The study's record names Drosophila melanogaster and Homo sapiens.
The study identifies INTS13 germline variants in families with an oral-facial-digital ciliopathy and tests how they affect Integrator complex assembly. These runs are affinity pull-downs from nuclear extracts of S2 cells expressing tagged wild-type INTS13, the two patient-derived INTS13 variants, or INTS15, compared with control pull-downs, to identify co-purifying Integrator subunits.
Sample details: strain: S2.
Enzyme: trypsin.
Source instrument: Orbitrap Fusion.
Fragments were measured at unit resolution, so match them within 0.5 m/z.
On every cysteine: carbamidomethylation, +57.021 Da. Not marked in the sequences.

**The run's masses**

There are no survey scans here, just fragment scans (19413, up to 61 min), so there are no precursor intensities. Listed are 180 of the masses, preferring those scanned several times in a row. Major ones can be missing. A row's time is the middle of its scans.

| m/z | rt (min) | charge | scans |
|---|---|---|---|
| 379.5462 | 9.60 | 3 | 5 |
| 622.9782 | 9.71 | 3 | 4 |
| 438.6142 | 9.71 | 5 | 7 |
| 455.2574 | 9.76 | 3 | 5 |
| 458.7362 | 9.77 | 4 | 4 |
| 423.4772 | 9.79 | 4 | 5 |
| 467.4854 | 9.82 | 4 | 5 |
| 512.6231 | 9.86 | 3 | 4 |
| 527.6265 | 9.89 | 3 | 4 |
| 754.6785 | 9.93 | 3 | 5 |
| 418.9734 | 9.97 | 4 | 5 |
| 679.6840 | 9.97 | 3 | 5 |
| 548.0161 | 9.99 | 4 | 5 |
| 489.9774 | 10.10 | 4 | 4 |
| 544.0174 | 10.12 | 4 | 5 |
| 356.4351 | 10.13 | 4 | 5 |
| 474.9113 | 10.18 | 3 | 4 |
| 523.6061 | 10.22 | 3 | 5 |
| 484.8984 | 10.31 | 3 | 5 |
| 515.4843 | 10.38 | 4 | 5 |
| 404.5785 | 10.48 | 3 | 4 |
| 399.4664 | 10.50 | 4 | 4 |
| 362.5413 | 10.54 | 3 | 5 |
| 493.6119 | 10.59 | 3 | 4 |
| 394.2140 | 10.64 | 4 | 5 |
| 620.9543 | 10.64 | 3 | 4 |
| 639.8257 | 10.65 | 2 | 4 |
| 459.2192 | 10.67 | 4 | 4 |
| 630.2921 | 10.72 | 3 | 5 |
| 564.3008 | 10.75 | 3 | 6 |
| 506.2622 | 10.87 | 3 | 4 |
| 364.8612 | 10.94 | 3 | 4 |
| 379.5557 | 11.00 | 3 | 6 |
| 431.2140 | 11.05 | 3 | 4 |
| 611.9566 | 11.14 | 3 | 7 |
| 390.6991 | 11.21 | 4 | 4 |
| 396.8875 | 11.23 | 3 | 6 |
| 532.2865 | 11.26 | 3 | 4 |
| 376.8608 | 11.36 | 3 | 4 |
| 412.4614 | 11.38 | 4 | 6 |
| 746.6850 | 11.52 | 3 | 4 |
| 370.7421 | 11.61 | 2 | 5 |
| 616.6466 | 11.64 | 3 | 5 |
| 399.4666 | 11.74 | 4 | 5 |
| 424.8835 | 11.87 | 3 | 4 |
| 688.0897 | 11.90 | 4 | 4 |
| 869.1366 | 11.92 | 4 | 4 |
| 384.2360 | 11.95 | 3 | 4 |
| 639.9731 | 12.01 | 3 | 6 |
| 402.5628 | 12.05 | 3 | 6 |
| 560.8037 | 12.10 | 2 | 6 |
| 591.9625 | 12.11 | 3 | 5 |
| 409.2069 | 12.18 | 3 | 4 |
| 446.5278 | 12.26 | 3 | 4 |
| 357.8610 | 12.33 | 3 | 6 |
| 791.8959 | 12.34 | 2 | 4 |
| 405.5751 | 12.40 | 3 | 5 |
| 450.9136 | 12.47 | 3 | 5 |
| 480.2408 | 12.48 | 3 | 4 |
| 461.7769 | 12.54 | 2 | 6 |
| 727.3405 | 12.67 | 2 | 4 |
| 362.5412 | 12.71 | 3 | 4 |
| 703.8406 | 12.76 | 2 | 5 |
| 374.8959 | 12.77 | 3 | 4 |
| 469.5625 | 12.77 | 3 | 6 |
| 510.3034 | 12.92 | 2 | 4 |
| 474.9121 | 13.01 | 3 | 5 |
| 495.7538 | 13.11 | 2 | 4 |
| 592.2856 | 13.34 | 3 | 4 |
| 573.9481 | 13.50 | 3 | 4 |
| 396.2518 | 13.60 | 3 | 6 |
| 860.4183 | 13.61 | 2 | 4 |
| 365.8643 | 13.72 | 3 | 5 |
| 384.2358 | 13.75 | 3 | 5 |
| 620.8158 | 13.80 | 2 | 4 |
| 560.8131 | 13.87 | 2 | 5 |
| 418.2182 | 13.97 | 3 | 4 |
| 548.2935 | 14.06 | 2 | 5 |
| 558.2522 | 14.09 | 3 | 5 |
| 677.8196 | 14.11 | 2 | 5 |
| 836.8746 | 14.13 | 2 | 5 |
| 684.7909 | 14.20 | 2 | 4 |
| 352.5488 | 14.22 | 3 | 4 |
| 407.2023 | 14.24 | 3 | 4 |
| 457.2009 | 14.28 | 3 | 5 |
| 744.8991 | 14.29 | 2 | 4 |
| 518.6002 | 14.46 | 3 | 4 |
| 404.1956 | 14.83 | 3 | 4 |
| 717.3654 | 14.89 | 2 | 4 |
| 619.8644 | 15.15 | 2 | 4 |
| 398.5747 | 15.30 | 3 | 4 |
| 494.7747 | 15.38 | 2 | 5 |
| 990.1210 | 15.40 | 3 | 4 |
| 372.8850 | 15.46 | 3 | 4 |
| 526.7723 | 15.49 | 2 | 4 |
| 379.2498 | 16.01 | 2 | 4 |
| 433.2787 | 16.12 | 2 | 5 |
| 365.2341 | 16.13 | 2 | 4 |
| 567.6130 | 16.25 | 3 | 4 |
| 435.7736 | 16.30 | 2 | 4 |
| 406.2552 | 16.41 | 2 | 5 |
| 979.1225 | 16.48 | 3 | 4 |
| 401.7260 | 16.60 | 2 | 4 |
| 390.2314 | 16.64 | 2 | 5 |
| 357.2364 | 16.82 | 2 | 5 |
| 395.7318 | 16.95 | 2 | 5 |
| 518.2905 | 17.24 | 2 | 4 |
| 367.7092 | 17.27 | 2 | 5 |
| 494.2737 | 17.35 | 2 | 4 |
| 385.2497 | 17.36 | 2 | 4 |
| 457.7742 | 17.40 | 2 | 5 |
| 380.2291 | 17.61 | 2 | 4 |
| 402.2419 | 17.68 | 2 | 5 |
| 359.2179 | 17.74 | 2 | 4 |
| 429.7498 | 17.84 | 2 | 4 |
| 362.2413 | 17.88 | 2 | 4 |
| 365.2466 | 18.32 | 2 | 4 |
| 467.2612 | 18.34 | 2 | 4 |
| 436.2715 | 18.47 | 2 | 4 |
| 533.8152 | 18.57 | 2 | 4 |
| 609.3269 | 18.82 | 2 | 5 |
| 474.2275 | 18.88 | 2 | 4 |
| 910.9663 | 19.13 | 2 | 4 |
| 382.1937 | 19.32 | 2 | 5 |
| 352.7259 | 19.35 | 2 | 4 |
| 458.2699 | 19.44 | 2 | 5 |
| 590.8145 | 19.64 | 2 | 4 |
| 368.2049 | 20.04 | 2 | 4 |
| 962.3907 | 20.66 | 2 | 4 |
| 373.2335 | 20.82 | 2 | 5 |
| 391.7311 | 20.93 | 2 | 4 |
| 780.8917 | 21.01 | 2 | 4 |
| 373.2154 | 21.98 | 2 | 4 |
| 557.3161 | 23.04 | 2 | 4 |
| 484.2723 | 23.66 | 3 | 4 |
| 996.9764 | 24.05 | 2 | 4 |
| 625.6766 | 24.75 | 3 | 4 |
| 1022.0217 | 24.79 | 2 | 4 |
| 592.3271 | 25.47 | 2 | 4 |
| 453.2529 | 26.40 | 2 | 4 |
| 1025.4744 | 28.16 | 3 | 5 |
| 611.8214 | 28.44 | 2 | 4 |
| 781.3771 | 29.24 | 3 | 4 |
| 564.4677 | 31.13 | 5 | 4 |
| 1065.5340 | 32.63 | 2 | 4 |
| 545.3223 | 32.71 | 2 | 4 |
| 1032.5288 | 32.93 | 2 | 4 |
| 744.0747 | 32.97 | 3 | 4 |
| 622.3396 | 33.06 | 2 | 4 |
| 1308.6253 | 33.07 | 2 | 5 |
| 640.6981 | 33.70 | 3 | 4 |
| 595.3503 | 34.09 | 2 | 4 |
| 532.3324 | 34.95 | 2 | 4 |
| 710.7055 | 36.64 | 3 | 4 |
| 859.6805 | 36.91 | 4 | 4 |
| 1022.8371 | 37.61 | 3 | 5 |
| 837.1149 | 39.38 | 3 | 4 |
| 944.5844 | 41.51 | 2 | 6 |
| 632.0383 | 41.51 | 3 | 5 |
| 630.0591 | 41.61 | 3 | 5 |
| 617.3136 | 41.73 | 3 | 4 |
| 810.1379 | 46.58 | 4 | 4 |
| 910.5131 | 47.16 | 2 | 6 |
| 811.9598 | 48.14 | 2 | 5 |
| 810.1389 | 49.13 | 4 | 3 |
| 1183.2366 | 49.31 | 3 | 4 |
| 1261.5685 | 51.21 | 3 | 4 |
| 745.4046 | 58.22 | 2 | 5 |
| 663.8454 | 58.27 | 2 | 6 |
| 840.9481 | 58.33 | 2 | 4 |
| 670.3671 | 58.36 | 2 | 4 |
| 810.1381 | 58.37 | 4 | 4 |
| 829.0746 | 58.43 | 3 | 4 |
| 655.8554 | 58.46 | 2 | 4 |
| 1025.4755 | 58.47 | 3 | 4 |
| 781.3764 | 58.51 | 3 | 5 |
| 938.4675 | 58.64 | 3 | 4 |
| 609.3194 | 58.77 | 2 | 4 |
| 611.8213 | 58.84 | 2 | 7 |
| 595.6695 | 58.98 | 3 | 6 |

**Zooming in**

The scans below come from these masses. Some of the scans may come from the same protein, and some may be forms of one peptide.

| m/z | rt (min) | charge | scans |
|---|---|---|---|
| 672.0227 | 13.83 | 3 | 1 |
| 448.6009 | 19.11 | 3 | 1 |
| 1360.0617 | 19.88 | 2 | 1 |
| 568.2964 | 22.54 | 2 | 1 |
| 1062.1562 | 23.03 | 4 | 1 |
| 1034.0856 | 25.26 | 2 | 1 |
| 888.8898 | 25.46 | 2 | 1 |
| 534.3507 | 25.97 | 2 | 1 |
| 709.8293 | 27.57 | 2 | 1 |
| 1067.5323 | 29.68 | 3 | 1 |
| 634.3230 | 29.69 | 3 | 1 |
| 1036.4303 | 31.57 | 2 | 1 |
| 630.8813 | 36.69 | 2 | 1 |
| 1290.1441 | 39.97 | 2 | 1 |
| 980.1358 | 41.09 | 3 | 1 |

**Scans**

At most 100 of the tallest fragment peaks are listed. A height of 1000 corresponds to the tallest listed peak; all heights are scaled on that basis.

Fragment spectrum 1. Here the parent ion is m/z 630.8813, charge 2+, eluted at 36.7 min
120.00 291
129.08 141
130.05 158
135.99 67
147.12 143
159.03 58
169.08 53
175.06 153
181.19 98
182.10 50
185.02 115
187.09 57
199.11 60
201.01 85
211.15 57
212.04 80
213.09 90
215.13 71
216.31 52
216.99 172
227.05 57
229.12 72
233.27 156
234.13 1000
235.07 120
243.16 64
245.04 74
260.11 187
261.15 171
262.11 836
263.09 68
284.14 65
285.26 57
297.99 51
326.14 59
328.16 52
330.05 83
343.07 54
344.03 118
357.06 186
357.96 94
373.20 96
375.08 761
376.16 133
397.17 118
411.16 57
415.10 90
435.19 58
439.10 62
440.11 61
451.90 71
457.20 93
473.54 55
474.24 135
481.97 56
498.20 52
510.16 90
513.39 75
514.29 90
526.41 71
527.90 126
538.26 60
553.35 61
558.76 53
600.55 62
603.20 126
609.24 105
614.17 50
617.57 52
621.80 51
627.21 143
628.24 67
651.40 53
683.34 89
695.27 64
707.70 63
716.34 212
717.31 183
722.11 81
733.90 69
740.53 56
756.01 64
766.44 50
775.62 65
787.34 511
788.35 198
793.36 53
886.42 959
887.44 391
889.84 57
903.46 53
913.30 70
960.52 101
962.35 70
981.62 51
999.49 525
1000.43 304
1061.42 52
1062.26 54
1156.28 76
Likeliest peptide: NFIVALETILK
Match confidence: 99%
Competing matches: nothing close
Source protein: DUF229 domain containing protein (Dmel\CG9168, Q9W0F7)
Ions assigned:
| m/z | ion |
|---|---|
| 120.00 | immonium F |
| 129.08 | y1-H2O |
| 130.05 | y1-NH3 |
| 147.12 | y1 |
| 234.13 | a2 |
| 243.16 | y2-NH3 |
| 245.04 | b2-NH3 |
| 260.11 | y2 |
| 262.11 | b2 |
| 357.06 | b3-H2O |
| 373.20 | y3 |
| 375.08 | b3 |
| 376.16 | b3 iso1 |
| 457.20 | b4-NH3 or y4-NH3 |
| 474.24 | y4 or b4 |
| 603.20 | y5 |
| 716.34 | y6 |
| 787.34 | y7 or b7 |
| 886.42 | y8 |
| 887.44 | y8 iso1 |
| 981.62 | y9-H2O |
| 999.49 | y9 |
| 1000.43 | y9 iso1 |

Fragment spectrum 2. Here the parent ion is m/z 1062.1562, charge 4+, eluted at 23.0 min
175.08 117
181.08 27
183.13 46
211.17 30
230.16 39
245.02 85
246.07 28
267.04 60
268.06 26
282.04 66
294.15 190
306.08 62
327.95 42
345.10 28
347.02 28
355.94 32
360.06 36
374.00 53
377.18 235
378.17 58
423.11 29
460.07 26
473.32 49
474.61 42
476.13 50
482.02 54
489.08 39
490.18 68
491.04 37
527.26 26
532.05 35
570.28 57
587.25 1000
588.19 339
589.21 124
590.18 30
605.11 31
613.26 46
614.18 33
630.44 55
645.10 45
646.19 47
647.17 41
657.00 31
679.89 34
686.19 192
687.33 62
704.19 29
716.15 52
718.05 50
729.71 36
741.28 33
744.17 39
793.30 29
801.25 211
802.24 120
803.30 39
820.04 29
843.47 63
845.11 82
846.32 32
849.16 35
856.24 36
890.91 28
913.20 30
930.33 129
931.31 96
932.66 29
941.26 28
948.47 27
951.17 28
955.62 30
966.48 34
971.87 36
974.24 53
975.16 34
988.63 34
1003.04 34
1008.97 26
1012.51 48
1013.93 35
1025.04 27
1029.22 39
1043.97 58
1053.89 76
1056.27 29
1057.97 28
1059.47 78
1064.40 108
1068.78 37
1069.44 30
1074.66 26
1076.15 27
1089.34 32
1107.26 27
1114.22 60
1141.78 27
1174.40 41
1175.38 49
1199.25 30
Likeliest peptide: HEQSYAEEDSTMNYNDHDDDADEMNDDEEDVPLAMR
Match confidence: 99%
Competing matches: nothing close
Source protein: DNA topoisomerase 1 (Top1, P30189)
Ions assigned:
| m/z | ion |
|---|---|
| 175.08 | y1 |
| 267.04 | b2 |
| 294.15 | y5²⁺ |
| 306.08 | y2 |
| 377.18 | y3 |
| 378.17 | y3 iso1 |
| 490.18 | y4 |
| 570.28 | y5-NH3 |
| 587.25 | y5 |
| 588.19 | y5 iso1 |
| 686.19 | y6 |
| 687.33 | y6 iso1 |
| 716.15 | b6 |
| 801.25 | y7 |
| 802.24 | y7 iso1 |
| 845.11 | b7 |
| 930.33 | y8 |
| 931.31 | y8 iso1 |
| 974.24 | b8 |
| 975.16 | b8 iso1 |
| 1059.47 | y9 |
| 1089.34 | b9 |
| 1174.40 | y10 |

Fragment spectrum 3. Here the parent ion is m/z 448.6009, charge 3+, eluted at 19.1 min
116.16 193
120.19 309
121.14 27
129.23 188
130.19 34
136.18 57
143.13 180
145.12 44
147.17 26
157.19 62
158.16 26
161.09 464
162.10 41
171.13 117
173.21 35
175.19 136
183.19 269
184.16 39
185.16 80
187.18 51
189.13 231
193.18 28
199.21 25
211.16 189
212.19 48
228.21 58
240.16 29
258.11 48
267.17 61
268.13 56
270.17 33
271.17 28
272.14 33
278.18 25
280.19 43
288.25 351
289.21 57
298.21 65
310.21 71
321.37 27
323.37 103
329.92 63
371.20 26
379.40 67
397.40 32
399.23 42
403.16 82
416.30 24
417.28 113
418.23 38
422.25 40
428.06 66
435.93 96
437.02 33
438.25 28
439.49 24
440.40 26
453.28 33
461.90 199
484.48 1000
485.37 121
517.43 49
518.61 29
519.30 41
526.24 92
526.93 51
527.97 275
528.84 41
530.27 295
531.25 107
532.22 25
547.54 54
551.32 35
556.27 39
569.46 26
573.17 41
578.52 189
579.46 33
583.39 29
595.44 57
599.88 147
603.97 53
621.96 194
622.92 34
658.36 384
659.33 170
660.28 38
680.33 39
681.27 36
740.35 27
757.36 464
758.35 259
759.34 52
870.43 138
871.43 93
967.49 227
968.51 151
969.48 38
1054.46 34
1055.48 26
Likeliest peptide: no peptide assigned

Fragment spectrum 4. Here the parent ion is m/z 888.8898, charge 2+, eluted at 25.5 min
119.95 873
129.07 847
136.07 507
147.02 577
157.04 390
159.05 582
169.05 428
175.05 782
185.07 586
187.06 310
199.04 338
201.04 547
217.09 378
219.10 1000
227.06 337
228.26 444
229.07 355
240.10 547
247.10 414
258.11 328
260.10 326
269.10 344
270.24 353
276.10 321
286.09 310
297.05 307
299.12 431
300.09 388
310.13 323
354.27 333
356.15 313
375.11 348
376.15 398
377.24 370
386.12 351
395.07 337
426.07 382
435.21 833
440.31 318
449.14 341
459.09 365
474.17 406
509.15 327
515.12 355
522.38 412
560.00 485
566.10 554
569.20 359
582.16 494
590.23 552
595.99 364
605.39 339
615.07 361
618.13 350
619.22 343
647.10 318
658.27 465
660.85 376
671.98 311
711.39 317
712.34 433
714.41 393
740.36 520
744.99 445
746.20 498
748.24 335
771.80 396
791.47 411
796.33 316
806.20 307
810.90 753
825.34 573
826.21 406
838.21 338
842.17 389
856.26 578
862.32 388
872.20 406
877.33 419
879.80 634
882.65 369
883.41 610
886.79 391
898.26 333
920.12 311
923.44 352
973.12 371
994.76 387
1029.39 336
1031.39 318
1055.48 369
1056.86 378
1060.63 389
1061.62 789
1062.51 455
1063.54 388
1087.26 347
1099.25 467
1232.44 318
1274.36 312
Likeliest peptide: FVEQGEMMNEFPYR
Match confidence: 90%
Competing matches: nothing close
Source protein: histone acetyltransferase (nej, M9MS40)
Ions assigned:
| m/z | ion |
|---|---|
| 136.07 | immonium Y |
| 175.05 | y1 |
| 219.10 | a2 |
| 247.10 | b2 |
| 376.15 | b3 |
| 435.21 | y3 |
| 582.16 | y4 |
| 711.39 | y5 |
| 825.34 | y6 |
| 879.80 | precursor-H2O²⁺ |
| 1087.26 | y8 |

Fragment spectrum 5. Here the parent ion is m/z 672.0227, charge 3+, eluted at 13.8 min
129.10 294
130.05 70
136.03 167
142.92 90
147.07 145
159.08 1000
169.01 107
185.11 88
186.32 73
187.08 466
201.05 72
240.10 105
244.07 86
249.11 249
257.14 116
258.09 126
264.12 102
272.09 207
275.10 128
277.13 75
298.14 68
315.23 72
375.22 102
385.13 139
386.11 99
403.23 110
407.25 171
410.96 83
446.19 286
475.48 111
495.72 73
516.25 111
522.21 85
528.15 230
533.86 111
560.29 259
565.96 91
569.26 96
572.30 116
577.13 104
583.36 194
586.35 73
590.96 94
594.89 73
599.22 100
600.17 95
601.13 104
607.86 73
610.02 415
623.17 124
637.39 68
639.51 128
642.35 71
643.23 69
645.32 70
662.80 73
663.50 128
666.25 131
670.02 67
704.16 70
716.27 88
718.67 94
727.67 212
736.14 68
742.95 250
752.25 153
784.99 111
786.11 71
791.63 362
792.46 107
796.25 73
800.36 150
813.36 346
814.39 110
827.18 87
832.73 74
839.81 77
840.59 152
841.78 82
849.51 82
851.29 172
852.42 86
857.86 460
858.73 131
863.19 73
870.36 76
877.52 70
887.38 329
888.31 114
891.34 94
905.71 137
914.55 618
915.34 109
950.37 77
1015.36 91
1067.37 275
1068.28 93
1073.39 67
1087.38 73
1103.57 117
Likeliest peptide: SVLDQQQQHHPSIIQQK
Match confidence: 99%
Competing matches: nothing close
Source protein: Brahma associated protein 170kD (Bap170, A1Z6M0)
Ions assigned:
| m/z | ion |
|---|---|
| 147.07 | y1 |
| 159.08 | a2 |
| 169.01 | b2-H2O |
| 187.08 | b2 |
| 257.14 | y2-H2O |
| 258.09 | y2-NH3 |
| 272.09 | a3 or b5²⁺ |
| 275.10 | y2 |
| 315.23 | y5²⁺ |
| 403.23 | y3 |
| 516.25 | y4 |
| 610.02 | y15³⁺ |
| 666.25 | precursor-H2O³⁺ |
| 716.27 | y6 |
| 791.63 | y13-H2O²⁺ |
| 800.36 | y13²⁺ |
| 813.36 | y7 |
| 814.39 | y7 iso1 |
| 857.86 | y14²⁺ |
| 870.36 | b15²⁺ |
| 914.55 | y15²⁺ |
| 950.37 | y8 |
| 1087.38 | y9 |

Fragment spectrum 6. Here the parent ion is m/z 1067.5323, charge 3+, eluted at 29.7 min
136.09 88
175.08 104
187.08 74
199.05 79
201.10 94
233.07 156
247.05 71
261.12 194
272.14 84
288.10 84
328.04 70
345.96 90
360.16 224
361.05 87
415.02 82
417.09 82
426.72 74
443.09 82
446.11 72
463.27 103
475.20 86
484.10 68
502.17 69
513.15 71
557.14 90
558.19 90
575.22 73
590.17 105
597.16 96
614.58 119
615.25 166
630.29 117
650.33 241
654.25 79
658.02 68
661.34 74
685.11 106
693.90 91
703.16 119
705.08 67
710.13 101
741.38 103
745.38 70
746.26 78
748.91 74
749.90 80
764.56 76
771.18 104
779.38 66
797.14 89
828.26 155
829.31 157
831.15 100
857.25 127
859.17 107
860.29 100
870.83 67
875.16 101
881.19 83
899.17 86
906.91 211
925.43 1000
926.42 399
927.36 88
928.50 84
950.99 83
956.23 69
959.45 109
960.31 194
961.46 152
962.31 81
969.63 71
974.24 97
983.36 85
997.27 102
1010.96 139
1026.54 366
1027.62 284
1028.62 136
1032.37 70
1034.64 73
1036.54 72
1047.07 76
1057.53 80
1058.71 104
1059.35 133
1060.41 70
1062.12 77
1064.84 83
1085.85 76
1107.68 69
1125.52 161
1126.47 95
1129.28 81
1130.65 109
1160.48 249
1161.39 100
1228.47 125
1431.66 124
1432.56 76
Likeliest peptide: QPFSDPVQTEVASEESVSSAVTPPPSSSLIK
Match confidence: 90%
Competing matches: nothing close
Source protein: Brahma associated protein 170kD (Bap170, A1Z6M0)
Ions assigned:
| m/z | ion |
|---|---|
| 443.09 | b4-NH3 or y4-NH3 |
| 463.27 | y9²⁺ |
| 557.14 | b5-H2O |
| 575.22 | b5 |
| 654.25 | b6-H2O |
| 771.18 | b7 |
| 779.38 | y16²⁺ |
| 828.26 | y8 |
| 857.25 | b16-H2O²⁺ |
| 906.91 | b17-H2O²⁺ |
| 925.43 | y9 |
| 926.42 | y9 iso1 |
| 959.45 | b18²⁺ |
| 983.36 | b9-NH3 |
| 1026.54 | y10 |
| 1027.62 | y10 iso1 |
| 1036.54 | y21²⁺ |
| 1125.52 | y11 |
| 1126.47 | y11 iso1 |
| 1228.47 | b11 |

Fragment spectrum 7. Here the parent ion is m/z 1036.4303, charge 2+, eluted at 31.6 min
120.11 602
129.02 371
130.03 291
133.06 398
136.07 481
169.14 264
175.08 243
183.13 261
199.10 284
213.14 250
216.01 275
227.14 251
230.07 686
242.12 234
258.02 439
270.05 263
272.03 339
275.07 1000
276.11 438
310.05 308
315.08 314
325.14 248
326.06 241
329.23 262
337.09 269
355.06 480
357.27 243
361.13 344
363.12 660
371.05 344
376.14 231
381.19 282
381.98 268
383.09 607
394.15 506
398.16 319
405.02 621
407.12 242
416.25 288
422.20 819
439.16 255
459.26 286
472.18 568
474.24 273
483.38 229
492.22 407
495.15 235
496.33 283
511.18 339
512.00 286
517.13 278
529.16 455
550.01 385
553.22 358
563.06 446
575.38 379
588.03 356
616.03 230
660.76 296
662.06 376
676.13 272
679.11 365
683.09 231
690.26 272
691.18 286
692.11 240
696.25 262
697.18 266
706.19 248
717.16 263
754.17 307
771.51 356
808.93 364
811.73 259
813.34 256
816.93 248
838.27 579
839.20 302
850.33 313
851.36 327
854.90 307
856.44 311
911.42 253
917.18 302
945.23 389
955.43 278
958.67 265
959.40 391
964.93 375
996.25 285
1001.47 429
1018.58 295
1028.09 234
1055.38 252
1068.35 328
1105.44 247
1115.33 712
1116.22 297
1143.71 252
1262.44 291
Likeliest peptide: CNFQEMFNYFQAESEK
Match confidence: 99%
Competing matches: nothing close
Source protein: DNA topoisomerase 1 (Top1, P30189)
Ions assigned:
| m/z | ion |
|---|---|
| 120.11 | immonium F |
| 129.02 | y1-H2O |
| 133.06 | a1 |
| 136.07 | immonium Y |
| 275.07 | b2 |
| 363.12 | y3 |
| 394.15 | a3 |
| 405.02 | b3-NH3 |
| 422.20 | b3 |
| 474.24 | y4-H2O |
| 492.22 | y4 |
| 550.01 | b4 |
| 563.06 | y5 |
| 679.11 | b5 |
| 691.18 | y6 |
| 697.18 | y11²⁺ |
| 838.27 | y7 |
| 839.20 | y7 iso1 |
| 1001.47 | y8 |
| 1115.33 | y9 |
| 1116.22 | y9 iso1 |
| 1262.44 | y10 |

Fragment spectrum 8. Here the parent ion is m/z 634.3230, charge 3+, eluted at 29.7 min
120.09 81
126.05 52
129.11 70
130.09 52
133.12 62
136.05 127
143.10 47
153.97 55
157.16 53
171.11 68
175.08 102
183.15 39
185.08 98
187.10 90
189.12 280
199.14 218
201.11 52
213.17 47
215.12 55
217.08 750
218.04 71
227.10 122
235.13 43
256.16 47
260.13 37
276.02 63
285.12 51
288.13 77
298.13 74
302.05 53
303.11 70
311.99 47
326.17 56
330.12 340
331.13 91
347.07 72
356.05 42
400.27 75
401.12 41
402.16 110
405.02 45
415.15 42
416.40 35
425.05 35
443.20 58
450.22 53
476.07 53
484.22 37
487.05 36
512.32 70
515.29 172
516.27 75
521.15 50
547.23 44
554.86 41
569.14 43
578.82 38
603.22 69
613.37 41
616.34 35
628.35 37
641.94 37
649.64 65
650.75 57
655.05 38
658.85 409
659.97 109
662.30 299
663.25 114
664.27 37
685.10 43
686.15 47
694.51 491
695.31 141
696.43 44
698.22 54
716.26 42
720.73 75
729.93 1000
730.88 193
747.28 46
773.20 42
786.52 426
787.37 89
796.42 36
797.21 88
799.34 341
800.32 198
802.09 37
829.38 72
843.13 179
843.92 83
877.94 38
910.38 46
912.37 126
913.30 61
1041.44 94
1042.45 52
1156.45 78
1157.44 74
Likeliest peptide: SELLAACDELHFLNLR
Match confidence: 99%
Competing matches: nothing close
Source protein: Brahma associated protein 170kD (Bap170, A1Z6M0)
Ions assigned:
| m/z | ion |
|---|---|
| 120.09 | immonium F |
| 175.08 | y1 |
| 217.08 | b2 |
| 288.13 | y2 |
| 330.12 | b3 |
| 402.16 | y3 |
| 443.20 | b4 |
| 515.29 | y4 |
| 516.27 | y4 iso1 |
| 578.82 | y9²⁺ |
| 658.85 | y10²⁺ |
| 662.30 | y5 |
| 663.25 | y5 iso1 |
| 694.51 | y11²⁺ |
| 729.93 | y12²⁺ |
| 786.52 | y13²⁺ |
| 799.34 | y6 |
| 800.32 | y6 iso1 |
| 843.13 | y14²⁺ |
| 912.37 | y7 |
| 913.30 | y7 iso1 |
| 1041.44 | y8 |
| 1042.45 | y8 iso1 |
| 1156.45 | y9 |

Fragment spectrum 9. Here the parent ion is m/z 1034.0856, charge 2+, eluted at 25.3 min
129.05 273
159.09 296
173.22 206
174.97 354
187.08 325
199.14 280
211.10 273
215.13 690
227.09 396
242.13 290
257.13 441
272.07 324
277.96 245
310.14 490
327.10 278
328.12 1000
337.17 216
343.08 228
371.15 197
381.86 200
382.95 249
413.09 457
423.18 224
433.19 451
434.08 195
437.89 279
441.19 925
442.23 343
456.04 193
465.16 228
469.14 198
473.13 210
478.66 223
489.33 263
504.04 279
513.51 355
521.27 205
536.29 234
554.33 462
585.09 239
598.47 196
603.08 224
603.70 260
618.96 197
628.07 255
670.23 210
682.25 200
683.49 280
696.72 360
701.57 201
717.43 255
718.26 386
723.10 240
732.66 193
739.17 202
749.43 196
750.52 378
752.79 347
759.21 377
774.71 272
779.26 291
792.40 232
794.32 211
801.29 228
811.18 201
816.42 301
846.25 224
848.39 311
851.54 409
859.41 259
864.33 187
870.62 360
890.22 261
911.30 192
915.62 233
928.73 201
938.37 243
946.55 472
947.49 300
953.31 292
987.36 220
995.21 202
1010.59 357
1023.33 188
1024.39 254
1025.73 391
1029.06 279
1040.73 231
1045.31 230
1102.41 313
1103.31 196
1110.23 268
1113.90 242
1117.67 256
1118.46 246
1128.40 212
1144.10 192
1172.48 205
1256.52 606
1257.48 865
Likeliest peptide: TIIILQQPGGVSAANVAGTQK selected as M+1
Match confidence: 99%
Competing matches: nothing close
Source protein: Brahma associated protein 170kD (Bap170, A1Z6M0)
Ions assigned:
| m/z | ion |
|---|---|
| 129.05 | y1-H2O |
| 187.08 | a2 |
| 215.13 | b2 |
| 257.13 | y2-H2O |
| 310.14 | b3-H2O |
| 328.12 | b3 |
| 423.18 | b4-H2O |
| 433.19 | y4 |
| 441.19 | b4 |
| 442.23 | b4 iso1 |
| 536.29 | b5-H2O |
| 554.33 | b5 |
| 682.25 | b6 |
| 717.43 | y7 |
| 792.40 | b7-H2O |
| 859.41 | y9 |
| 946.55 | y10 or b9-H2O |
| 1024.39 | precursor-H2O²⁺ |
| 1102.41 | y12 |
| 1103.31 | y12 iso1 |
| 1256.52 | y14 |

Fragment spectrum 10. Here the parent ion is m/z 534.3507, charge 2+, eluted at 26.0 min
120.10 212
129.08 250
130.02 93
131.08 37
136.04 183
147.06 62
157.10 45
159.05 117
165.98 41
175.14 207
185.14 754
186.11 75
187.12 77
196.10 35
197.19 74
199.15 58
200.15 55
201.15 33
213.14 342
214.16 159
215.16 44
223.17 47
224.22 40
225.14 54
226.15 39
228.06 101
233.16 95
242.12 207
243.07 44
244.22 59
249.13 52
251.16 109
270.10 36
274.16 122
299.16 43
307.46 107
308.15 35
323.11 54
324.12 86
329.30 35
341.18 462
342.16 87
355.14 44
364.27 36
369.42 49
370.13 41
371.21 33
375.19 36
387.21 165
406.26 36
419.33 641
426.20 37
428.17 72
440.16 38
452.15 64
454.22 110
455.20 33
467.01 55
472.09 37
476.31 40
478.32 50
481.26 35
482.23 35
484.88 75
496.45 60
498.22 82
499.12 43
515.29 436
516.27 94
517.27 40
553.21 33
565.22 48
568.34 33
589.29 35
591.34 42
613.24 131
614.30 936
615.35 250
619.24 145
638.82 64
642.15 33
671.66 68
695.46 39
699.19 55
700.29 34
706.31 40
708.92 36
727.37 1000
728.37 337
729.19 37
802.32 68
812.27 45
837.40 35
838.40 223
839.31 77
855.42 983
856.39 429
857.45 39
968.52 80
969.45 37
Likeliest peptide: VLQIVQLVR
Match confidence: 99%
Competing matches: nothing close
Source protein: Brahma associated protein 170kD (Bap170, A1Z6M0)
Ions assigned:
| m/z | ion |
|---|---|
| 157.10 | y1-H2O |
| 175.14 | y1 |
| 185.14 | a2 |
| 213.14 | b2 |
| 274.16 | y2 |
| 323.11 | b3-H2O |
| 324.12 | b3-NH3 |
| 341.18 | b3 |
| 387.21 | y3 |
| 454.22 | b4 |
| 455.20 | b4 iso1 |
| 498.22 | y4-NH3 |
| 515.29 | y4 |
| 516.27 | y4 iso1 |
| 614.30 | y5 |
| 615.35 | y5 iso1 |
| 727.37 | y6 |
| 728.37 | y6 iso1 |
| 838.40 | y7-NH3 |
| 839.31 | y7-NH3 iso1 |
| 855.42 | y7 |
| 856.39 | y7 iso1 |
| 968.52 | y8 |
| 969.45 | y8 iso1 |

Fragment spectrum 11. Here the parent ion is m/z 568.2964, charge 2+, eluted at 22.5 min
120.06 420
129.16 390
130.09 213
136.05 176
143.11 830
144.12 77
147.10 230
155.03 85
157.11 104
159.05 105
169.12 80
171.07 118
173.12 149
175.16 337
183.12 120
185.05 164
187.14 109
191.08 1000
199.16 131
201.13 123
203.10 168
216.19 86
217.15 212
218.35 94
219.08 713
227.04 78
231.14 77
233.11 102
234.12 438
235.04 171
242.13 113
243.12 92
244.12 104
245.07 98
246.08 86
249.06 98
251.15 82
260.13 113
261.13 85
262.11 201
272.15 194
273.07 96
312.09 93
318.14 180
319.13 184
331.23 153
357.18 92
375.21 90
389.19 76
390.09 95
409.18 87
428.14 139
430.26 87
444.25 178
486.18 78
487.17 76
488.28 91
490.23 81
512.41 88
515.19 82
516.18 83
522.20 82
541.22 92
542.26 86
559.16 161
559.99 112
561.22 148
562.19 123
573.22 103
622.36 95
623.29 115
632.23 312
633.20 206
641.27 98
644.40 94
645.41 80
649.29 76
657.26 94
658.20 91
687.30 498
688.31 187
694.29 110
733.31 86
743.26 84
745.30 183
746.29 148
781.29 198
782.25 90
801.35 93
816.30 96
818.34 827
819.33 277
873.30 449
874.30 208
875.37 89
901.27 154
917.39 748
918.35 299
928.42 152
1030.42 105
Likeliest peptide: SMVMNELALK
Match confidence: 99%
Competing matches: nothing close
Source protein: Anastral spindle 2, isoform B (ana2, A0A0B4LFU9)
Ions assigned:
| m/z | ion |
|---|---|
| 147.10 | y1 |
| 191.08 | a2 |
| 219.08 | b2 |
| 242.13 | y2-H2O |
| 260.13 | y2 |
| 318.14 | b3 |
| 331.23 | y3 |
| 444.25 | y4 |
| 559.16 | precursor-H2O²⁺ |
| 573.22 | y5 |
| 687.30 | y6 |
| 688.31 | y6 iso1 |
| 801.35 | y7-NH3 |
| 818.34 | y7 |
| 819.33 | y7 iso1 |
| 917.39 | y8 |
| 918.35 | y8 iso1 |
| 1030.42 | y9-H2O |

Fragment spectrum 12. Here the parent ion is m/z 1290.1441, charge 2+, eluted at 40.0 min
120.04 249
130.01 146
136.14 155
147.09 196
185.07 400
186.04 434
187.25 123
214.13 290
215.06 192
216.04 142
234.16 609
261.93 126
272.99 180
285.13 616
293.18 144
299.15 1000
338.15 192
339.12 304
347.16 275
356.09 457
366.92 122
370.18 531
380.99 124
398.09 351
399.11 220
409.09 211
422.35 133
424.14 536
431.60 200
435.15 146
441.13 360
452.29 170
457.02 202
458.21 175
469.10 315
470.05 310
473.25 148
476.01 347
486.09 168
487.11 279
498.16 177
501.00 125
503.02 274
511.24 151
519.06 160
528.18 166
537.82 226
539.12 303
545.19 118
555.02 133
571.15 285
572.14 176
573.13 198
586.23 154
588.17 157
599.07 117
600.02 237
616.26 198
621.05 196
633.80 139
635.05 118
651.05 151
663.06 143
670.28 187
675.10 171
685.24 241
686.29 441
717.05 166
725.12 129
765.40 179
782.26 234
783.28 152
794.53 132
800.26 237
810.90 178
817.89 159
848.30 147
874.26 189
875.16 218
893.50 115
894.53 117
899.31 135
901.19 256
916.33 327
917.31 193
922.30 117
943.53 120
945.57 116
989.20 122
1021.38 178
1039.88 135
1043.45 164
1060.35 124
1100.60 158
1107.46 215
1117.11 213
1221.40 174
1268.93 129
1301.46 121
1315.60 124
Likeliest peptide: LANVAFSNVEASGVLSHIMYELSQ
Match confidence: 99%
Competing matches: nothing close
Source protein: Brahma associated protein 170kD (Bap170, A1Z6M0)
Ions assigned:
| m/z | ion |
|---|---|
| 120.04 | immonium F |
| 136.14 | immonium Y |
| 147.09 | y1 |
| 185.07 | b2 |
| 234.16 | y2 |
| 299.15 | b3 |
| 347.16 | y3 |
| 370.18 | a4 |
| 380.99 | b4-NH3 |
| 398.09 | b4 |
| 441.13 | a5 |
| 452.29 | b5-NH3 |
| 469.10 | b5 |
| 476.01 | y4 |
| 588.17 | a6 |
| 616.26 | b6 |
| 685.24 | b7-H2O |
| 686.29 | b7-NH3 |
| 800.26 | b8-NH3 |
| 899.31 | b9-NH3 |
| 916.33 | b9 |
| 917.31 | b9 iso1 |
| 1107.46 | y9 |

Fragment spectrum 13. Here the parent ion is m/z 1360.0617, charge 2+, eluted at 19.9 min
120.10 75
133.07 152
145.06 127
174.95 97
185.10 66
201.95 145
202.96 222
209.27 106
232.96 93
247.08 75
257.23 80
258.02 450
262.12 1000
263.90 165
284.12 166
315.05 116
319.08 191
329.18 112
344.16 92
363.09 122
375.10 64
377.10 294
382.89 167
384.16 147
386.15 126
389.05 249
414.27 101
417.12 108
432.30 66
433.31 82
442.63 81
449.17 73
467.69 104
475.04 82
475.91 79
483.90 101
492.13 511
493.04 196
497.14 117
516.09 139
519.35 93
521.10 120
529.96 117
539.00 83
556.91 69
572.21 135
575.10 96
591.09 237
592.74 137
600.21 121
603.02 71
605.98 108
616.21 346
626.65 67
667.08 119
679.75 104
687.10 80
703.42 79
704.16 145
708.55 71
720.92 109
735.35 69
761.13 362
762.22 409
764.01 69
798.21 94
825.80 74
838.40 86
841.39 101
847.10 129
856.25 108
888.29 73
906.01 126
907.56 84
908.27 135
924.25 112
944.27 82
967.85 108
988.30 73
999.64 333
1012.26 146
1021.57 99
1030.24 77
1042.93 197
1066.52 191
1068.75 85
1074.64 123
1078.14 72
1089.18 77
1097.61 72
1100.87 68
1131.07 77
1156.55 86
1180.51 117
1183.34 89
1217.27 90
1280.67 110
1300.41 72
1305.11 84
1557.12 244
Likeliest peptide: unidentified

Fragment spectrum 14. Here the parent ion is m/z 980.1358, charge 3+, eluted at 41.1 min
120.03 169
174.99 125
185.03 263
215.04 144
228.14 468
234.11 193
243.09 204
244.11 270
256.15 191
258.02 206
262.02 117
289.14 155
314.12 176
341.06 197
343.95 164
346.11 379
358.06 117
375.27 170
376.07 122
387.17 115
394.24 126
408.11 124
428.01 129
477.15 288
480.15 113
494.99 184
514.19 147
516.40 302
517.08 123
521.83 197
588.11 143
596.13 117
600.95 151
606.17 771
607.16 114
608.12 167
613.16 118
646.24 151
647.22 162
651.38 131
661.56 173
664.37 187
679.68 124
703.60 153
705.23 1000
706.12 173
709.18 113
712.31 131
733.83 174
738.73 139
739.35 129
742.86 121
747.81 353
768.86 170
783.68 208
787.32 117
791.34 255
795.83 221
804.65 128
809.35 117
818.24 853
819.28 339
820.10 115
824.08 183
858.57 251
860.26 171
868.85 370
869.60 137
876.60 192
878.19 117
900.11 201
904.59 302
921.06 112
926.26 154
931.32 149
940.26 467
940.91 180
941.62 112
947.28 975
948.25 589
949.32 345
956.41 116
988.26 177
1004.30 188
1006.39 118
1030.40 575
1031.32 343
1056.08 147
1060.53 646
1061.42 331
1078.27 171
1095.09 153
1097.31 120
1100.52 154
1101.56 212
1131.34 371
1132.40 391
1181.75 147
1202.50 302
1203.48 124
Likeliest peptide: LNFFGEDPDKMEALEAAIEIVEMGGGR
Match confidence: 99%
Competing matches: nothing close
Source protein: Brahma associated protein 170kD (Bap170, A1Z6M0)
Ions assigned:
| m/z | ion |
|---|---|
| 120.03 | immonium F |
| 174.99 | y1 |
| 215.04 | y2-NH3 |
| 228.14 | b2 |
| 289.14 | y3 |
| 346.11 | y4 |
| 358.06 | b3-NH3 |
| 477.15 | y5 |
| 606.17 | y6 |
| 607.16 | y6 iso1 |
| 705.23 | y7 |
| 706.12 | y7 iso1 |
| 712.31 | b12²⁺ |
| 747.81 | b13²⁺ |
| 818.24 | y8 |
| 819.28 | y8 iso1 |
| 868.85 | b15²⁺ |
| 904.59 | b16²⁺ or y25³⁺ |
| 940.26 | b17²⁺ |
| 947.28 | y9 |
| 948.25 | y9 iso1 |
| 1060.53 | y10 |
| 1061.42 | y10 iso1 |
| 1131.34 | y11 |
| 1202.50 | y12 |
| 1203.48 | y12 iso1 |

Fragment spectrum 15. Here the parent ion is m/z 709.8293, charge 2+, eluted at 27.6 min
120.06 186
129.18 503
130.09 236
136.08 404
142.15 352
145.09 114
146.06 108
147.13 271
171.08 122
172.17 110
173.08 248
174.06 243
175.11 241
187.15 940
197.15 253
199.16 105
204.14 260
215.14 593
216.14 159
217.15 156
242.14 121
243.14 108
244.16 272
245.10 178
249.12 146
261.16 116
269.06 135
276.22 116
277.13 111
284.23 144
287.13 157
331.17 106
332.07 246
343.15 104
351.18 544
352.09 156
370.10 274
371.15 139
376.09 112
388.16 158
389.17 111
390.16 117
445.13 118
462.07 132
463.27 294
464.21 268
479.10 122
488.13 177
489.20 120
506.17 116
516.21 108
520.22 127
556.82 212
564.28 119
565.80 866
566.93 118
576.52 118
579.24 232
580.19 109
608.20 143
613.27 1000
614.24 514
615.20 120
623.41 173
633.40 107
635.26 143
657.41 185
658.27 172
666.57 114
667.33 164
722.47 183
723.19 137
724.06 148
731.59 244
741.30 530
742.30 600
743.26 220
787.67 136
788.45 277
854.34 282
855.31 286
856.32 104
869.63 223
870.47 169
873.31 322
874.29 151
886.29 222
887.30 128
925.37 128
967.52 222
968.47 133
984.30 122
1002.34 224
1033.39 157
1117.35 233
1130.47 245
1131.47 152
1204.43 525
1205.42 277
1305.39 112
Likeliest peptide: ITSDEMYDIFGK
Match confidence: 99%
Competing matches: nothing close
Source protein: Splicing factor 3B subunit 6 (Sf3b6, Q9VRV7)
Ions assigned:
| m/z | ion |
|---|---|
| 120.06 | immonium F |
| 129.18 | y1-H2O |
| 136.08 | immonium Y |
| 147.13 | y1 |
| 187.15 | a2 |
| 197.15 | b2-H2O |
| 204.14 | y2 |
| 215.14 | b2 |
| 351.18 | y3 |
| 352.09 | y3 iso1 |
| 464.21 | y4 |
| 579.24 | y5 |
| 580.19 | y5 iso1 |
| 742.30 | y6 |
| 743.26 | y6 iso1 |
| 855.31 | y7-H2O |
| 873.31 | y7 |
| 874.29 | y7 iso1 |
| 1002.34 | y8 |
| 1117.35 | y9 |
| 1204.43 | y10 |
| 1205.42 | y10 iso1 |
| 1305.39 | y11 |

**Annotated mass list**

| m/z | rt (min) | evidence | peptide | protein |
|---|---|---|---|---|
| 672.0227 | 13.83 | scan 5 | SVLDQQQQHHPSIIQQK | Bap170 |
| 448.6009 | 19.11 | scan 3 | unlabelled | - |
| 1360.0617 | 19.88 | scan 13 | unlabelled | - |
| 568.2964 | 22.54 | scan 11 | SMVMNELALK | ana2 |
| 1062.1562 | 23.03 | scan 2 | HEQSYAEEDSTMNYNDHDDDADEMNDDEEDVPLAMR | Top1 |
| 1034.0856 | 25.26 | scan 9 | TIIILQQPGGVSAANVAGTQK selected as M+1 | Bap170 |
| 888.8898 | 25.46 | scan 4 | FVEQGEMMNEFPYR | nej |
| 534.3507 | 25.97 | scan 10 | VLQIVQLVR | Bap170 |
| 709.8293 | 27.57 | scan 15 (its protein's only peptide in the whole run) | ITSDEMYDIFGK | Sf3b6 (rests on one peptide) |
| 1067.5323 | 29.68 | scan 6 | QPFSDPVQTEVASEESVSSAVTPPPSSSLIK | Bap170 |
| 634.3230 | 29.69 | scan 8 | SELLAACDELHFLNLR | Bap170 |
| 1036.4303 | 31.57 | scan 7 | CNFQEMFNYFQAESEK | Top1 |
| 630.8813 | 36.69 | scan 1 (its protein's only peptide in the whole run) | NFIVALETILK | DUF229 domain containing protein (Q9W0F7) (rests on one peptide) |
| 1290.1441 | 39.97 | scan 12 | LANVAFSNVEASGVLSHIMYELSQ | Bap170 |
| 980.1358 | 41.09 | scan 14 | LNFFGEDPDKMEALEAAIEIVEMGGGR | Bap170 |

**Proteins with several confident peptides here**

- Scans 2 and 7: 2 peptides of DNA topoisomerase 1 (Top1, P30189). These scans cover residues 300-335 and 523-538 of its 972 residues.
- Scans 5, 6, 8, 9, 10, 12 and 14: 7 peptides of Brahma associated protein 170kD (Bap170, A1Z6M0). These scans cover residues 154-180, 353-368, 381-389, 789-819, 1126-1146, 1334-1350 and 1665-1688 of its 1688 residues.